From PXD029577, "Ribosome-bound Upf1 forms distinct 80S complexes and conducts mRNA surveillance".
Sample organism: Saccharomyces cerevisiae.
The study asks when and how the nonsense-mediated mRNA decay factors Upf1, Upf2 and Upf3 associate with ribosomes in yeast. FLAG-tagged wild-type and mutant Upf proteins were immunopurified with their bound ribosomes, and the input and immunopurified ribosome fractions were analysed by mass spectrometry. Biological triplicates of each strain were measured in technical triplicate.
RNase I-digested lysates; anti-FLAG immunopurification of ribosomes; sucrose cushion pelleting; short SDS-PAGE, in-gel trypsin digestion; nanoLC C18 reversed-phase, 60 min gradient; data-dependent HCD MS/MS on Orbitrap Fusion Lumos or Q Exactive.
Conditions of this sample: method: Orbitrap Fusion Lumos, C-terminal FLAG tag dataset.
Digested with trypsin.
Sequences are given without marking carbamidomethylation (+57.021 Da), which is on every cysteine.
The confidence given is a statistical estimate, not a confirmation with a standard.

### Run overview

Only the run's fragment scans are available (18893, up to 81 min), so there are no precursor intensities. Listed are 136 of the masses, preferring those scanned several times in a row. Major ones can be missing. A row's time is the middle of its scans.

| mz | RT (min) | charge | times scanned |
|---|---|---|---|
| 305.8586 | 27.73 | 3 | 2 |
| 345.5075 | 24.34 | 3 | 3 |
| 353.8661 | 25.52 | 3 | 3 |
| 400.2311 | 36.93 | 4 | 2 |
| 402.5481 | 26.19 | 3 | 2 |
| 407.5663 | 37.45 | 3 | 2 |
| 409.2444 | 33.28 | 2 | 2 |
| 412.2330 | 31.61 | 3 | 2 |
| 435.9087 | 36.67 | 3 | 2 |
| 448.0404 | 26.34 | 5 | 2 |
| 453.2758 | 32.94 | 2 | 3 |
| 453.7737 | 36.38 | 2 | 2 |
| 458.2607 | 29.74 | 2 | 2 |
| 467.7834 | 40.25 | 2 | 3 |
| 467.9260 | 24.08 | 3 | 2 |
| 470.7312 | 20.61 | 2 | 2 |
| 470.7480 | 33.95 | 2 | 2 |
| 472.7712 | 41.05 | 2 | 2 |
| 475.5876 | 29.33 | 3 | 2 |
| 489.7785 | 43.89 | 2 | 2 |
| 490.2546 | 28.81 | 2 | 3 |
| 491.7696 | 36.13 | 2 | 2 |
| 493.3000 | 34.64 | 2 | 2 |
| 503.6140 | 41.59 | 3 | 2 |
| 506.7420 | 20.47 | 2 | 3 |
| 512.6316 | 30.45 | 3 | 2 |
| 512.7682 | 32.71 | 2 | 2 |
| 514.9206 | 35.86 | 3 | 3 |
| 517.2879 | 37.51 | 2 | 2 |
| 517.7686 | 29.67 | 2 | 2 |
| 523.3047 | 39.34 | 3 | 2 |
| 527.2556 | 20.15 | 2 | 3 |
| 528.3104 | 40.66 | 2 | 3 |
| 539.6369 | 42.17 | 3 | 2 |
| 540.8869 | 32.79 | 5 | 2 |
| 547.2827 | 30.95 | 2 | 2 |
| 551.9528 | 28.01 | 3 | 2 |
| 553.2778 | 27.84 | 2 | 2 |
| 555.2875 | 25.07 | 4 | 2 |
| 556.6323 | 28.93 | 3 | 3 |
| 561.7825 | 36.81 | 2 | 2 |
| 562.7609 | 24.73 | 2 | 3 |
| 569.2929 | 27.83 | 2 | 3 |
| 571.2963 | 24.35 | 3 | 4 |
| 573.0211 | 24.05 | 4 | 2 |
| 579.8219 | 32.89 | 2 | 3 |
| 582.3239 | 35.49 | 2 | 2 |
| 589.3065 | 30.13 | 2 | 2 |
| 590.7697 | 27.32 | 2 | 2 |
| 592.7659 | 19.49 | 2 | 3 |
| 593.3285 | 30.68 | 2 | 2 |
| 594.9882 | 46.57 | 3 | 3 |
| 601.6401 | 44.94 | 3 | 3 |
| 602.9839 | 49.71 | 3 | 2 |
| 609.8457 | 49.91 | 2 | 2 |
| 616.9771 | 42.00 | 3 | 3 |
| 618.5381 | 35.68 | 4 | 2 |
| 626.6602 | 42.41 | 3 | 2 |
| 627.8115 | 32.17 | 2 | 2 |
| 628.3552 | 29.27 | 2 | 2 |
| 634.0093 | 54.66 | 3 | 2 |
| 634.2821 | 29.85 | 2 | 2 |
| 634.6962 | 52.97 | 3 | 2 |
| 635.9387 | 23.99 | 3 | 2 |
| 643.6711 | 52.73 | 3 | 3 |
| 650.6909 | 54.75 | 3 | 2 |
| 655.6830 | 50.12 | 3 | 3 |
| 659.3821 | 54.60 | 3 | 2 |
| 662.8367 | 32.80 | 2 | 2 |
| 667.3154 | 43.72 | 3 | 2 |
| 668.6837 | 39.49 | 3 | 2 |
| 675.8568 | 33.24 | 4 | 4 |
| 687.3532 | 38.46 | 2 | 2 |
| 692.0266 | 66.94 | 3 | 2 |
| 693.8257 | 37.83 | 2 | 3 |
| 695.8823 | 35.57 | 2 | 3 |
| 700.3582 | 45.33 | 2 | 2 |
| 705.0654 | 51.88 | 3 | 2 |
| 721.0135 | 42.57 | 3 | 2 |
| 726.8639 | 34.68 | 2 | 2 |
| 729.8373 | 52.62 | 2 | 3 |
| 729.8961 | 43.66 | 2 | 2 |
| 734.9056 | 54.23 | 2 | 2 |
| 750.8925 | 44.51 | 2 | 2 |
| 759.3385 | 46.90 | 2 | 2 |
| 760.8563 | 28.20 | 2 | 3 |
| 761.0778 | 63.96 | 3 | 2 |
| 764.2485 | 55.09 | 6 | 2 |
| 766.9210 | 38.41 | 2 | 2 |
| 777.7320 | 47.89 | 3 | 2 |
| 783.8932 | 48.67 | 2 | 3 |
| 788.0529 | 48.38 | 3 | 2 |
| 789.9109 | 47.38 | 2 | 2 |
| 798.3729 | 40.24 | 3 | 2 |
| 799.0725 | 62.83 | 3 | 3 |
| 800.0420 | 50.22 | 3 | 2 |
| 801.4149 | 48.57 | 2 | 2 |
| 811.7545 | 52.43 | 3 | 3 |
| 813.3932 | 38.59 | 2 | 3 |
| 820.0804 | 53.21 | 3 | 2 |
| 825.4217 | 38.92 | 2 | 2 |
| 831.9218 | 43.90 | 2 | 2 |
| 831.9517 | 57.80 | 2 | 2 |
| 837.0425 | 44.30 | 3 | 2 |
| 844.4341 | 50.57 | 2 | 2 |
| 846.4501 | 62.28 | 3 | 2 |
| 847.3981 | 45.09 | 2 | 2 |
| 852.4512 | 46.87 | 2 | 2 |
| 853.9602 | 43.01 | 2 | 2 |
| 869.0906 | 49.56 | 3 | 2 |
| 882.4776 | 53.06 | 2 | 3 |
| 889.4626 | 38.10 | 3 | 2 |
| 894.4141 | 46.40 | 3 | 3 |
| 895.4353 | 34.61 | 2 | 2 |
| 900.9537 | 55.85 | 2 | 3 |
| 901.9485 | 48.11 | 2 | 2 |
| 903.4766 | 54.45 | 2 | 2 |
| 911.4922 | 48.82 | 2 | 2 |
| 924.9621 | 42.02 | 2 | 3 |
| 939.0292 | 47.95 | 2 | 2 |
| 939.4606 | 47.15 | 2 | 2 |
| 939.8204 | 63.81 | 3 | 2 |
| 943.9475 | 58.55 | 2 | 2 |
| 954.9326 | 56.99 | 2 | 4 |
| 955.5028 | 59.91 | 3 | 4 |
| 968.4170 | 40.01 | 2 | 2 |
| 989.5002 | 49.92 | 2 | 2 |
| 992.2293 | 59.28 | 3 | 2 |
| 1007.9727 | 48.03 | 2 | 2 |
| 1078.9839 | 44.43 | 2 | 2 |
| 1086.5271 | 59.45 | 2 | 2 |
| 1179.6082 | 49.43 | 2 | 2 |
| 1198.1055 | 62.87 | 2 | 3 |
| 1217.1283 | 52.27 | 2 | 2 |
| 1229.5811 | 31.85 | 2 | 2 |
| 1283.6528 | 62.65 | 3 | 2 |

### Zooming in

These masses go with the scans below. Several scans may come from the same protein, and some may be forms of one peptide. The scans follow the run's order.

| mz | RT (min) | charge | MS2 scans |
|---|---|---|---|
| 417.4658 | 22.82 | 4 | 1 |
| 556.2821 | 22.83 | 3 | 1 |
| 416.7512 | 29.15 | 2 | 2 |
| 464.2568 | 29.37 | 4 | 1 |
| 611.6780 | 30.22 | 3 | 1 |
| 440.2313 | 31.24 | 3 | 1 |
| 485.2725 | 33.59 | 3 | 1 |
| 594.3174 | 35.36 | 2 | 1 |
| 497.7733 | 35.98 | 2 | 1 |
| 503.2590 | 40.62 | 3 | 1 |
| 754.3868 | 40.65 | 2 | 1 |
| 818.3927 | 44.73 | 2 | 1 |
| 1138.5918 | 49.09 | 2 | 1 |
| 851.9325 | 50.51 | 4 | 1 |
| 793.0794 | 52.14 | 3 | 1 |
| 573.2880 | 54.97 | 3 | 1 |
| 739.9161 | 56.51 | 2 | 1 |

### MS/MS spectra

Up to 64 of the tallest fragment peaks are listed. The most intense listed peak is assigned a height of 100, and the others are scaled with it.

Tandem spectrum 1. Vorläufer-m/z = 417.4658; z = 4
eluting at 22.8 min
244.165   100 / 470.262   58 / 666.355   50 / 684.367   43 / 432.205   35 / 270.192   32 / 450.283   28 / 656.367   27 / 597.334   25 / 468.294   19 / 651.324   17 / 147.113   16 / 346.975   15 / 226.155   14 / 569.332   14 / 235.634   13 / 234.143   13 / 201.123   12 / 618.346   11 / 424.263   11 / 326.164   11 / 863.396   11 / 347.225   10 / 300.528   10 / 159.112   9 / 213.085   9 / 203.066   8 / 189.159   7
Peak annotations: 147.113 (y1) | 234.143 (y2) | 270.192 (b2) | 326.164 (b5(2+)) | 347.225 (y3) | 432.205 (b7(2+)) | 651.324 (b5) | 863.396 (b7)
Top candidate: LRDHEPDLESQISK
Probability correct: 0.90

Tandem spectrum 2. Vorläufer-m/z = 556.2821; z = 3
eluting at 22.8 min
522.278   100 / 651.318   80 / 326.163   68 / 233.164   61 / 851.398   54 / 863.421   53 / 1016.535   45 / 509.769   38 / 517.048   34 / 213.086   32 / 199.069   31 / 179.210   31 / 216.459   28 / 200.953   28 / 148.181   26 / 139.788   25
Peak annotations: 326.163 (b5(2+)) | 522.278 (b4) | 651.318 (b5) | 1016.535 (y9)
Top candidate: LRDHEPDLESQISK
Probability correct: 0.60
Lower-ranked matches: something else 0.40

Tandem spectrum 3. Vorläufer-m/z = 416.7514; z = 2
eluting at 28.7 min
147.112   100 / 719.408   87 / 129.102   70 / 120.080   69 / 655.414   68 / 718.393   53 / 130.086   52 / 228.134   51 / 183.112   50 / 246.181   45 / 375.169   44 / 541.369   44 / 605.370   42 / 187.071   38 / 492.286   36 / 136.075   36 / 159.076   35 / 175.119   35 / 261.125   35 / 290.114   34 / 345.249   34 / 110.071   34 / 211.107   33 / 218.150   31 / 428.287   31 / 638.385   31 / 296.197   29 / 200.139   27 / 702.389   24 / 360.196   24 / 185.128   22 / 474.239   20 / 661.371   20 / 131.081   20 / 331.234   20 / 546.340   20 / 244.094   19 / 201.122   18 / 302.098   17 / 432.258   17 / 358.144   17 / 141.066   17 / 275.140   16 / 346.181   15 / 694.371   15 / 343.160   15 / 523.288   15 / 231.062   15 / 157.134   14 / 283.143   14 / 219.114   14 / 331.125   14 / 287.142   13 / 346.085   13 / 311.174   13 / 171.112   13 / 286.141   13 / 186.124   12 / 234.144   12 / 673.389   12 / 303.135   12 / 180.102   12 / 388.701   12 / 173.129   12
Peak annotations: 129.102 (y1-18) | 130.086 (y1-17) | 147.112 (y1) | 200.139 (a2) | 211.107 (b2-17) | 228.134 (b2) | 246.181 (y2) | 345.249 (y3) | 346.181 (internal-M[Oxidation]VV) | 360.196 (internal-IM[Oxidation]V) | 375.169 (internal-NIM[Oxidation]) | 428.287 (y4-64) | 474.239 (internal-NIM[Oxidation]V) | 492.286 (y4) | 541.369 (y5-64) | 605.370 (y5) | 655.414 (y6-64) | 702.389 (y6-17) | 719.408 (y6)
Top candidate: LNIM[Oxidation]VVK
Probability correct: 0.99

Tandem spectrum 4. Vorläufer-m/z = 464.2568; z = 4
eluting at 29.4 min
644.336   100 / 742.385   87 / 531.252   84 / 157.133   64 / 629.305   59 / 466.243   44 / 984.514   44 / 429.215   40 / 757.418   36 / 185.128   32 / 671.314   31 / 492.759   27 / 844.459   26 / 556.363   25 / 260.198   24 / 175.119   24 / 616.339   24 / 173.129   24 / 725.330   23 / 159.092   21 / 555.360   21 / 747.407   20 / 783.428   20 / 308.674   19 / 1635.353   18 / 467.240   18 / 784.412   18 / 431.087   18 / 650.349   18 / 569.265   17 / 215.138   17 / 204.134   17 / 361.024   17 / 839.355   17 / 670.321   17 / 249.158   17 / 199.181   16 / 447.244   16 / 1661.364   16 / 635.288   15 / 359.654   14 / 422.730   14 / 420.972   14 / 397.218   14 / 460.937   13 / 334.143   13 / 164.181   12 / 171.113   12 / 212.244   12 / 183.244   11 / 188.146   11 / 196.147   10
Peak annotations: 260.198 (y2) | 492.759 (y9(2+)) | 531.252 (b5) | 616.339 (a6) | 644.336 (b6) | 757.418 (b7) | 783.428 (y7) | 984.514 (y9)
Top candidate: TSRGEIIISNDGHTILK
Probability correct: 0.90

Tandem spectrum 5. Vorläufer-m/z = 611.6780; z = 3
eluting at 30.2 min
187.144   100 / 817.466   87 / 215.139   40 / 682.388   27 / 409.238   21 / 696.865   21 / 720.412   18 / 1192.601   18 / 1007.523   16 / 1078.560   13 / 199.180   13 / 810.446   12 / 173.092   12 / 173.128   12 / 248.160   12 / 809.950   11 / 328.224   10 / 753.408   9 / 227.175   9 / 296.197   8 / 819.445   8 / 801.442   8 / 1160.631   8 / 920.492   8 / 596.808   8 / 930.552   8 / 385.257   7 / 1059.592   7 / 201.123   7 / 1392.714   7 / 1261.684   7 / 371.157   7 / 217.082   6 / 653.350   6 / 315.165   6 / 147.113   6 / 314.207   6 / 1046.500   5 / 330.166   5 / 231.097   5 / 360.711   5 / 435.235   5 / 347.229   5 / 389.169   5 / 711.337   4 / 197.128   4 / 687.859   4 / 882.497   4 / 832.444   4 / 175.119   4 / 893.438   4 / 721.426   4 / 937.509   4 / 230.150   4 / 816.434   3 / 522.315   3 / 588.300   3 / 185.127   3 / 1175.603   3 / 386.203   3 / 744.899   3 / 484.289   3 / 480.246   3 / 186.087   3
Peak annotations: 147.113 (y1) | 173.128 (internal-LS-28) | 186.087 (internal-NA) | 187.144 (a2) | 197.128 (b2-18) | 199.180 (internal-IL-28) | 201.123 (internal-LS) | 215.139 (b2) | 227.175 (internal-IL) | 230.150 (y2-18) | 248.160 (y2) | 296.197 (internal-LLS-18) | 314.207 (internal-LLS) | 315.165 (internal-SIN) | 328.224 (b3) | 347.229 (y3) | 386.203 (internal-SINA) | 435.235 (internal-PTHV) | 484.289 (y4) | 588.300 (y11-17(2+)) | 596.808 (y11(2+)) | 653.350 (y12(2+)) | 682.388 (y6) | 687.859 (y13-18(2+)) | 696.865 (y13(2+)) | 744.899 (y14-17(2+)) | 753.408 (y14(2+)) | 801.442 (y7-18) | 809.950 (y15(2+)) | 810.446 (y15(2+) M+1) | 819.445 (y7) | 920.492 (y8) | 1007.523 (y9) | 1078.560 (y10) | 1192.601 (y11) | 1392.714 (y13)
Top candidate: TILLSINASTHPTHVTK
Probability correct: 0.99

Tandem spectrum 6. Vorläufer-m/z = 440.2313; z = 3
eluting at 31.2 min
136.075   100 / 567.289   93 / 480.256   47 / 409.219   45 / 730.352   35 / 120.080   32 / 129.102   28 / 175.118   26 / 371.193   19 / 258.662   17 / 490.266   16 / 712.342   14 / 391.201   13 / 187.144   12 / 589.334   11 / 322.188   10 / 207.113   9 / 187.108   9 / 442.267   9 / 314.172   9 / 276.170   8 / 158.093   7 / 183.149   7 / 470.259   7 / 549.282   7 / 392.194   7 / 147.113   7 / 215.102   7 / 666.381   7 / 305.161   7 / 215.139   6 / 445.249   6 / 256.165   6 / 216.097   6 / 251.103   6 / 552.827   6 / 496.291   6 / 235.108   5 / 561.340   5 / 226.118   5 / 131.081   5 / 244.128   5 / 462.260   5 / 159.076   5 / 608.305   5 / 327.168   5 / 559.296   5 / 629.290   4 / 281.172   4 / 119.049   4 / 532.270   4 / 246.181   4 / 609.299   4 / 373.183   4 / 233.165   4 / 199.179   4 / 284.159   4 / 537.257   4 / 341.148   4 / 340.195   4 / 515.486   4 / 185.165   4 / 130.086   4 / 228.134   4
Peak annotations: 120.080 (Imm-F) | 131.081 (internal-SA-28) | 136.075 (Imm-Y) | 158.093 (y1-17) | 159.076 (internal-SA) | 175.118 (y1) | 187.108 (internal-DV-28) | 207.113 (internal-SF-28) | 215.102 (internal-DV) | 235.108 (internal-SF) | 244.128 (internal-KD) | 251.103 (internal-YS) | 276.170 (b2) | 305.161 (y2-17) | 314.172 (internal-DVV) | 322.188 (y2) | 373.183 (b3-18) | 391.201 (b3) | 392.194 (y3-17) | 409.219 (y3) | 442.267 (internal-KDVV) | 480.256 (y4) | 490.266 (b4) | 549.282 (y5-18) | 561.340 (a5) | 567.289 (y5) | 589.334 (b5) | 712.342 (y6-18) | 730.352 (y6)
Top candidate: FKDVVYSASFR
Probability correct: 0.99

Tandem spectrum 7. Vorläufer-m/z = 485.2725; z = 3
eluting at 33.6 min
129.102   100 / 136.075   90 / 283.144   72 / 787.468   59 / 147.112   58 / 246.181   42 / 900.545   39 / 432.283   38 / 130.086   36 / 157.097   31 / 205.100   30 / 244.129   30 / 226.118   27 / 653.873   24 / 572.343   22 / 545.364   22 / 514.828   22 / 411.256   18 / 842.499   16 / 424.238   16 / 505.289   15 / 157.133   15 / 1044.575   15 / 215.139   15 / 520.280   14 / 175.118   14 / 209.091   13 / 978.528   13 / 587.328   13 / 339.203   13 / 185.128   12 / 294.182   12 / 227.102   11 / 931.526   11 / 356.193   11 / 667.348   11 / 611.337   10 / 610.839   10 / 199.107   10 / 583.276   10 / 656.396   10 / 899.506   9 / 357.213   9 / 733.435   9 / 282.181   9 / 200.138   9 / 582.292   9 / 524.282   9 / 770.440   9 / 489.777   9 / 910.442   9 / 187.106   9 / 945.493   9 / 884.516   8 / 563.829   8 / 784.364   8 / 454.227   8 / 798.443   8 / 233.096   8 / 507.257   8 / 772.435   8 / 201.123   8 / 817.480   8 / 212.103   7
Peak annotations: 129.102 (y1-18) | 130.086 (y1-17) | 136.075 (Imm-Y) | 147.112 (y1) | 187.106 (internal-SV) | 201.123 (internal-LS) | 244.129 (internal-DK) | 246.181 (y2) | 283.144 (a2) | 356.193 (internal-INQ) | 357.213 (internal-DKI) | 432.283 (y4) | 514.828 (y9(2+)) | 520.280 (internal-YDKI) | 545.364 (y5) | 563.829 (y10-17(2+)) | 572.343 (y10(2+)) | 653.873 (y11(2+)) | 656.396 (y6-17) | 667.348 (b5) | 770.440 (y7-17) | 787.468 (y7) | 900.545 (y8)
Top candidate: FYDKINQLSVVK
Probability correct: 0.99

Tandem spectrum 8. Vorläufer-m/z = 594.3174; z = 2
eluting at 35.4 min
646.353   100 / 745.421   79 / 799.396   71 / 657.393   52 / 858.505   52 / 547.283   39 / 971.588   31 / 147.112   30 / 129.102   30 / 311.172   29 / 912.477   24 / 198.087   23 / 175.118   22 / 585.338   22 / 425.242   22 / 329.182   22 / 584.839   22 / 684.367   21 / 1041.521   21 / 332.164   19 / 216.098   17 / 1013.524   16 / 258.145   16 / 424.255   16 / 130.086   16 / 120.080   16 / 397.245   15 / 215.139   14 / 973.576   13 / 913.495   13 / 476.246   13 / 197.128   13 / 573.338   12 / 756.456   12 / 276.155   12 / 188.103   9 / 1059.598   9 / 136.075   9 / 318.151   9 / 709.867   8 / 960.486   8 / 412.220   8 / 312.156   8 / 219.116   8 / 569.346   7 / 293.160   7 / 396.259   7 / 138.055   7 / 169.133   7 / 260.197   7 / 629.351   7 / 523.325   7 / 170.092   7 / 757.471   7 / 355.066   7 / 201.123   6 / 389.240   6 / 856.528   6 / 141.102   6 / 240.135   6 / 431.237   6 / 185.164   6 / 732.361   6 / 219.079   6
Peak annotations: 129.102 (y1-18) | 130.086 (y1-17) | 147.112 (y1) | 258.145 (y2-18) | 276.155 (y2) | 389.240 (y3) | 569.346 (b5) | 684.367 (b6) | 799.396 (b7) | 912.477 (b8) | 960.486 (y8) | 1013.524 (a9) | 1041.521 (b9)
Top candidate: ARDLLDDLEK
Probability correct: 0.99
Another precursor seems to contribute: QSLLVVATAER/2 at m/z 593.84, with 175.118 (y1) | 216.098 (b2) | 329.182 (b3) | 476.246 (y4) | 547.283 (y5) | 646.353 (y6) | 745.421 (y7) | 858.505 (y8) | 971.588 (y9)

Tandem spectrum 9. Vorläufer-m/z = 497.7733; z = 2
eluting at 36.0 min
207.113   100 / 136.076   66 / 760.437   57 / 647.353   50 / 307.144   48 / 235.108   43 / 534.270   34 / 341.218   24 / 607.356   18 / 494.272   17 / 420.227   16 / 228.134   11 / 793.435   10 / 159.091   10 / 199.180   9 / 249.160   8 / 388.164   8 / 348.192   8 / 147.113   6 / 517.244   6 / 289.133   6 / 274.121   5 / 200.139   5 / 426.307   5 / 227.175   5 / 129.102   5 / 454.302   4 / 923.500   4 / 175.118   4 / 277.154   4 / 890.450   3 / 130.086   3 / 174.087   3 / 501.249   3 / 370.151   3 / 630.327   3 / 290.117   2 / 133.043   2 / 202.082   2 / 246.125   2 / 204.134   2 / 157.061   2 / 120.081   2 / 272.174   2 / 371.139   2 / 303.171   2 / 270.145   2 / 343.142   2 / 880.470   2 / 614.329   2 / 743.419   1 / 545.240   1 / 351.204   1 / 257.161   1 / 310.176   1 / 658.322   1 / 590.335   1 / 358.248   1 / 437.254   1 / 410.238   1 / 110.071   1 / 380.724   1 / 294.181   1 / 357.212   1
Peak annotations: 129.102 (y1-18) | 130.086 (y1-17) | 133.043 (Imm-C(cam)) | 136.076 (Imm-Y) | 147.113 (y1) | 199.180 (internal-LL-28) | 200.139 (internal-LN-28) | 207.113 (a2) | 227.175 (internal-LL) | 228.134 (internal-LN) | 235.108 (b2) | 246.125 (internal-IC-28) | 249.160 (internal-YL-28) | 274.121 (internal-IC) | 277.154 (internal-YL) | 289.133 (y2-18) | 290.117 (y2-17) | 307.144 (y2) | 341.218 (internal-LLN) | 348.192 (b3) | 380.724 (y6(2+)) | 388.164 (internal-NIC) | 420.227 (y3) | 454.302 (internal-LLNI) | 501.249 (internal-LNIC) | 517.244 (y4-17) | 534.270 (y4) | 630.327 (y5-17) | 647.353 (y5) | 743.419 (y6-17) | 760.437 (y6) | 923.500 (y7)
Top candidate: AYLLNICK
Probability correct: 0.99

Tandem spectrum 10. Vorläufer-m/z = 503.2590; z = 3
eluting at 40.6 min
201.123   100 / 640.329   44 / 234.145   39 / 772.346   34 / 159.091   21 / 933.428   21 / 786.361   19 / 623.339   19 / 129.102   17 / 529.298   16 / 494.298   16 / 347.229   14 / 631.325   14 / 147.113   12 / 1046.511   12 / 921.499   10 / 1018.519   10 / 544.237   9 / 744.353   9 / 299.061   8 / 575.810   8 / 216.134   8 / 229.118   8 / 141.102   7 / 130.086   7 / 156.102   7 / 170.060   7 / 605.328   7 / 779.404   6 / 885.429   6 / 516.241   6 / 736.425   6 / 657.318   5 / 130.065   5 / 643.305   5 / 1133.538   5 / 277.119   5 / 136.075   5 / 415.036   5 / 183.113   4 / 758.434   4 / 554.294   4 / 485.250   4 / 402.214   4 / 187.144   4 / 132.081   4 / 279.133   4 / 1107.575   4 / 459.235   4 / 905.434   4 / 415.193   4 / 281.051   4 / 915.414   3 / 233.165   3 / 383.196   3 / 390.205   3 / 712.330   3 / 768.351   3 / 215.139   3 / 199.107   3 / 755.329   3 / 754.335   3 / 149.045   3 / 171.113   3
Peak annotations: 129.102 (y1-18) | 130.086 (y1-17) | 147.113 (y1) | 201.123 (a2) | 216.134 (y2-18) | 229.118 (b2) | 234.145 (y2) | 277.119 (internal-EF) | 347.229 (y3) | 390.205 (internal-IEF) | 415.193 (internal-ERE) | 494.298 (y4) | 544.237 (internal-EREE) | 575.810 (y9(2+)) | 605.328 (y5-18) | 623.339 (y5) | 631.325 (y10-18(2+)) | 640.329 (y10(2+)) | 643.305 (b5) | 736.425 (y6) | 744.353 (a6) | 754.335 (b6-18) | 772.346 (b6) | 885.429 (b7)
Top candidate: DIEREEIEFLSK
Probability correct: 0.99

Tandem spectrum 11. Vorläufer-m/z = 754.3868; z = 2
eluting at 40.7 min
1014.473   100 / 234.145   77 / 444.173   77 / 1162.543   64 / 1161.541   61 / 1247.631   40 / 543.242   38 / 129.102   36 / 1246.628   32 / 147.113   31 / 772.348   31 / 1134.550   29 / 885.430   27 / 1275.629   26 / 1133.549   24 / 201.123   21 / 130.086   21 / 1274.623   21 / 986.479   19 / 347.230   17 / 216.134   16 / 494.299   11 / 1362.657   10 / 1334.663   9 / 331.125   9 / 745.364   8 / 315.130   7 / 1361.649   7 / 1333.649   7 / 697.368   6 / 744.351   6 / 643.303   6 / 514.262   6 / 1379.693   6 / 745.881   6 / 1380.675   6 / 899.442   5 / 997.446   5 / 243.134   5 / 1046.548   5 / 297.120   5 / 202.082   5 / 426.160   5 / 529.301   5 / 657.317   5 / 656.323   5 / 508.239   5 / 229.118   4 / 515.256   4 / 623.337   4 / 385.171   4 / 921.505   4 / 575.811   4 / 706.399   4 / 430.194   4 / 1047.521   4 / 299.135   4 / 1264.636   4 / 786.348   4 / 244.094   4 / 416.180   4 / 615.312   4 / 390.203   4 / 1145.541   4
Same neutral mass as scan 10, at another charge and at about the same time. Shared peaks include scan 10's b6, b7, y1, y2, y3, y4, y5 and y9(2+).
Peak annotations: 129.102 (y1-18) | 130.086 (y1-17) | 147.113 (y1) | 201.123 (a2) | 216.134 (y2-18) | 229.118 (b2) | 234.145 (y2) | 243.134 (internal-IE) | 347.230 (y3) | 390.203 (internal-IEF) | 494.299 (y4) | 514.262 (b4) | 575.811 (y9(2+)) | 615.312 (a5) | 623.337 (y5) | 643.303 (b5) | 744.351 (a6) | 772.348 (b6) | 885.430 (b7) | 986.479 (a8) | 997.446 (b8-17) | 1014.473 (b8) | 1133.549 (a9) | 1134.550 (a9 M+1) | 1161.541 (b9) | 1162.543 (b9 M+1) | 1246.628 (a10) | 1247.631 (a10 M+1) | 1274.623 (b10) | 1275.629 (b10 M+1) | 1361.649 (b11) | 1362.657 (b11 M+1)
Top candidate: DIEREEIEFLSK
Probability correct: 0.99

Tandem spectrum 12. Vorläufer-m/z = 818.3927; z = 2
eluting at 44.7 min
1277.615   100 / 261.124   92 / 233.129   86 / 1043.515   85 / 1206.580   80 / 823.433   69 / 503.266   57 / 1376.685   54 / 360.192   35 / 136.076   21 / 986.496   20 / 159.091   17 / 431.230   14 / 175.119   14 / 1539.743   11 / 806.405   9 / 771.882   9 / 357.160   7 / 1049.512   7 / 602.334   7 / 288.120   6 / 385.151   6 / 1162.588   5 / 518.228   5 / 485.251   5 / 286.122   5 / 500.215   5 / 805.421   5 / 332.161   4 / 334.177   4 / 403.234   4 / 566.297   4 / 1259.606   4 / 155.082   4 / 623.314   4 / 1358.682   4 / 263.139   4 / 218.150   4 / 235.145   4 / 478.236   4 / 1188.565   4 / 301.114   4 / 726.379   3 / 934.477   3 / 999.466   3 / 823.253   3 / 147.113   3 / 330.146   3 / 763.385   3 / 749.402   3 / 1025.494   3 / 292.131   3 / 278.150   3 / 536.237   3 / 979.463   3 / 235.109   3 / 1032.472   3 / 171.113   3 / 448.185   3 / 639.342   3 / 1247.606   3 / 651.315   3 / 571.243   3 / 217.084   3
Peak annotations: 147.113 (y1) | 159.091 (Imm-W) | 218.150 (y2) | 332.161 (y3-17) | 385.151 (b3-18) | 503.266 (y5) | 602.334 (y6) | 749.402 (y7) | 934.477 (y9) | 1032.472 (y10-17) | 1049.512 (y10) | 1162.588 (y11)
Top candidate: WSEALDNAFVPGMAK
Probability correct: 0.90

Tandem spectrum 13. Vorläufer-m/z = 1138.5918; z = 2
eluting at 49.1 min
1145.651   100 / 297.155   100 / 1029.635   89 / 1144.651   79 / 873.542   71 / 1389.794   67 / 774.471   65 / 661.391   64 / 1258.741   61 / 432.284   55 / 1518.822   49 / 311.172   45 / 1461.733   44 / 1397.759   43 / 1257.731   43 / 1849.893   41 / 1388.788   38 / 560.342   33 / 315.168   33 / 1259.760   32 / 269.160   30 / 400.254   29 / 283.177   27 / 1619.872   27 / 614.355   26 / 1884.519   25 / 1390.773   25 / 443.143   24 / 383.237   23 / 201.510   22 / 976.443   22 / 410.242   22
Peak annotations: 297.155 (b4-18) | 315.168 (b4) | 410.242 (b5-18) | 432.284 (y4) | 560.342 (y5) | 661.391 (y6) | 774.471 (y7) | 873.542 (y8) | 1029.635 (y10) | 1388.788 (y13)
Top candidate: VGGTIDDTEMIDGVVLTQTAIK
Probability correct: 0.90

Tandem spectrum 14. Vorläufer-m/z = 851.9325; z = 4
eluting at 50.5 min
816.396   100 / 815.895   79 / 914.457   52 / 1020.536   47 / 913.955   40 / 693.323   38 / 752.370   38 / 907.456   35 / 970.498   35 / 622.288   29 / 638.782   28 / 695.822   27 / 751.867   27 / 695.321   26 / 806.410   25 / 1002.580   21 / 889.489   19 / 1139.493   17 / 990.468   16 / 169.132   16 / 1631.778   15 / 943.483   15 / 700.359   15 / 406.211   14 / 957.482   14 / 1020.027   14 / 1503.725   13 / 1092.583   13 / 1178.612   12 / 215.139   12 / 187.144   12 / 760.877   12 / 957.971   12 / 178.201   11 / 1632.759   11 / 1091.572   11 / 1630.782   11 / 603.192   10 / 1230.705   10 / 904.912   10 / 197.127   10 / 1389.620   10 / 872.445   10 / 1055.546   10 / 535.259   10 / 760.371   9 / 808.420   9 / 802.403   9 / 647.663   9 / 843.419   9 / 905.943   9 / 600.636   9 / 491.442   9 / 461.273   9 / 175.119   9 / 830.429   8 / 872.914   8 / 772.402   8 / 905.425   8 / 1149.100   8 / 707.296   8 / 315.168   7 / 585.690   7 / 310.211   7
Peak annotations: 169.132 (internal-PV-28) | 187.144 (internal-IT-28) | 197.127 (internal-PV) | 215.139 (internal-IT) | 310.211 (internal-PVL) | 406.211 (y3) | 535.259 (y4) | 622.288 (y5) | 638.782 (b11(2+)) | 693.323 (y6) | 695.321 (b12(2+)) | 695.822 (b12(2+) M+1) | 751.867 (b13(2+)) | 752.370 (b13(2+) M+1) | 806.410 (y7) | 815.895 (b14(2+)) | 816.396 (b14(2+) M+1) | 907.456 (y8) | 913.955 (b16(2+)) | 914.457 (b16(2+) M+1) | 943.483 (y18-17(2+)) | 970.498 (b17(2+)) | 1020.027 (b18(2+)) | 1020.536 (y9) | 1091.572 (y10) | 1092.583 (y10 M+1) | 1139.493 (b10) | 1178.612 (y11) | 1389.620 (b12) | 1630.782 (b14) | 1631.778 (b14 M+1)
Top candidate: RSGTTNTYEEHILQPVLVSTSAITLASECVK
Probability correct: 0.90

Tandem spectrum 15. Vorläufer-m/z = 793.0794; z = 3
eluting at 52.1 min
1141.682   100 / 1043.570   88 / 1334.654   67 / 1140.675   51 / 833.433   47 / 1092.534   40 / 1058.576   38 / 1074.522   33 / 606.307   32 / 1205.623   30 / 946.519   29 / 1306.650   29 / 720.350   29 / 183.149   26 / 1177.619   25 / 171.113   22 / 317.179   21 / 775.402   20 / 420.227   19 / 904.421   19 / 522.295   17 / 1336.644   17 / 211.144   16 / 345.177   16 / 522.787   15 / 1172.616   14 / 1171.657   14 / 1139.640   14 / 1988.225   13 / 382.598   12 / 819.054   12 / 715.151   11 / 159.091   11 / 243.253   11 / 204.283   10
Peak annotations: 159.091 (Imm-W) | 171.113 (b2) | 183.149 (internal-PL-28) | 211.144 (internal-PL) | 420.227 (y3) | 522.295 (y8(2+)) | 606.307 (y4) | 720.350 (y5) | 833.433 (y6) | 946.519 (y7) | 1043.570 (y8) | 1074.522 (b10-18) | 1092.534 (b10) | 1172.616 (y9) | 1177.619 (a11) | 1205.623 (b11) | 1334.654 (b12)
Top candidate: VALYGRDESTLEPLLNWCLK
Probability correct: 0.99

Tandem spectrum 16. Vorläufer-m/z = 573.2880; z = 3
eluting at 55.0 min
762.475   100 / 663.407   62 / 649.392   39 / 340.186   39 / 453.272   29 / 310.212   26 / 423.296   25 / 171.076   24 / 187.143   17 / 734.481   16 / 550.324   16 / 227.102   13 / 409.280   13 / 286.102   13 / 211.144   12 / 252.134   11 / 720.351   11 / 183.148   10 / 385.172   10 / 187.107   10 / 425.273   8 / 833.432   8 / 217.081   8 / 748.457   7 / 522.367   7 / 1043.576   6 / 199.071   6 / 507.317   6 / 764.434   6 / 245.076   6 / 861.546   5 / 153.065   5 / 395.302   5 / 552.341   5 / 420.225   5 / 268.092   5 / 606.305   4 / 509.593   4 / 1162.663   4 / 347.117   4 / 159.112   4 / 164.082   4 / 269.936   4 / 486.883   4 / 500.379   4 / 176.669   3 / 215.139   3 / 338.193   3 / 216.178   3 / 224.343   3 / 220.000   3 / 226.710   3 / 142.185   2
Against scan 15, this peptide measures about 659.37 Da lighter. The peaks in common include that scan's y3, y4, y5, y6 and y8.
Peak annotations: 217.081 (a2) | 245.076 (b2) | 420.225 (y3) | 606.305 (y4) | 720.351 (y5) | 833.432 (y6) | 1043.576 (y8)
Top candidate: DESTLEPLLNWCLK
Probability correct: 0.90

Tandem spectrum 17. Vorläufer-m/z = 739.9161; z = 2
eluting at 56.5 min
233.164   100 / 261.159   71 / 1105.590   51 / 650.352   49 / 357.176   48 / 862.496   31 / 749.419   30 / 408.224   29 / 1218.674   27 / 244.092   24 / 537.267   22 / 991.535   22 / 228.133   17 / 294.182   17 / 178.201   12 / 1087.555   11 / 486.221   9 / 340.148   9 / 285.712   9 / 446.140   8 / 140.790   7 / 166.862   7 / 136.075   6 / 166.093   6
Peak annotations: 228.133 (internal-IN) | 233.164 (a2) | 244.092 (internal-NE) | 261.159 (b2) | 294.182 (y2) | 357.176 (internal-INE) | 408.224 (y3) | 537.267 (y4) | 650.352 (y5) | 749.419 (y6) | 862.496 (y7) | 1105.590 (y9) | 1218.674 (y10)
Top candidate: LFINELVLENFK
Probability correct: 0.99

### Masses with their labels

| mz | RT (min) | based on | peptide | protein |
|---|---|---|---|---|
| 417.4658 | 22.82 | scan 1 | LRDHEPDLESQISK | SMC4 |
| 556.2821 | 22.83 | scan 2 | LRDHEPDLESQISK (uncertain) | SMC4, if the peptide is right |
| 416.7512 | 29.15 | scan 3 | LNIM[Oxidation]VVK | CCT4 |
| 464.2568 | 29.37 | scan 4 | TSRGEIIISNDGHTILK | CCT4 |
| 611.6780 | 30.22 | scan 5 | TILLSINASTHPTHVTK | UTP15 |
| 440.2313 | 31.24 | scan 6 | FKDVVYSASFR | UTP15 |
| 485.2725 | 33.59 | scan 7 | FYDKINQLSVVK | RPN9 |
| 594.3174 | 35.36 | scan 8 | ARDLLDDLEK | RPN9 |
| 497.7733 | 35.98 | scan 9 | AYLLNICK | CCT4 |
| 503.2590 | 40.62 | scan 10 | DIEREEIEFLSK | CCT4 |
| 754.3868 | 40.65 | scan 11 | DIEREEIEFLSK | CCT4 |
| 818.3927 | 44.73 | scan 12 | WSEALDNAFVPGMAK | UTP15 |
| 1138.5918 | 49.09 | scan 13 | VGGTIDDTEMIDGVVLTQTAIK | CCT4 |
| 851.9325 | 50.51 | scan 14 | RSGTTNTYEEHILQPVLVSTSAITLASECVK | CCT4 |
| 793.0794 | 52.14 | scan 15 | VALYGRDESTLEPLLNWCLK | UTP15 |
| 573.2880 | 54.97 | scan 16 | DESTLEPLLNWCLK | UTP15 |
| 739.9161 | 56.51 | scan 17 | LFINELVLENFK | SMC4 |

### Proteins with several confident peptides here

- Scans 1 and 17: 2 peptides of Structural maintenance of chromosomes protein 4 (SMC4, Q12267). These scans cover residues 154-165 and 882-895 of its 1418 residues. Scan 2 may belong here too.
- Scans 3, 4, 9, 10, 11, 13 and 14: 6 peptides of T-complex protein 1 subunit delta (CCT4, P39078). These scans cover residues 50-66, 200-221, 269-276, 308-326 and 486-516 of its 528 residues.
- Scans 5, 6, 12, 15 and 16: 5 peptides of U3 small nucleolar RNA-associated protein 15 (UTP15, Q04305). These scans cover residues 80-90, 115-131, 397-411 and 429-448 of its 513 residues.
- Scans 7 and 8: 2 peptides of 26S proteasome regulatory subunit RPN9 (RPN9, Q04062). These scans cover residues 69-80 and 146-155 of its 393 residues.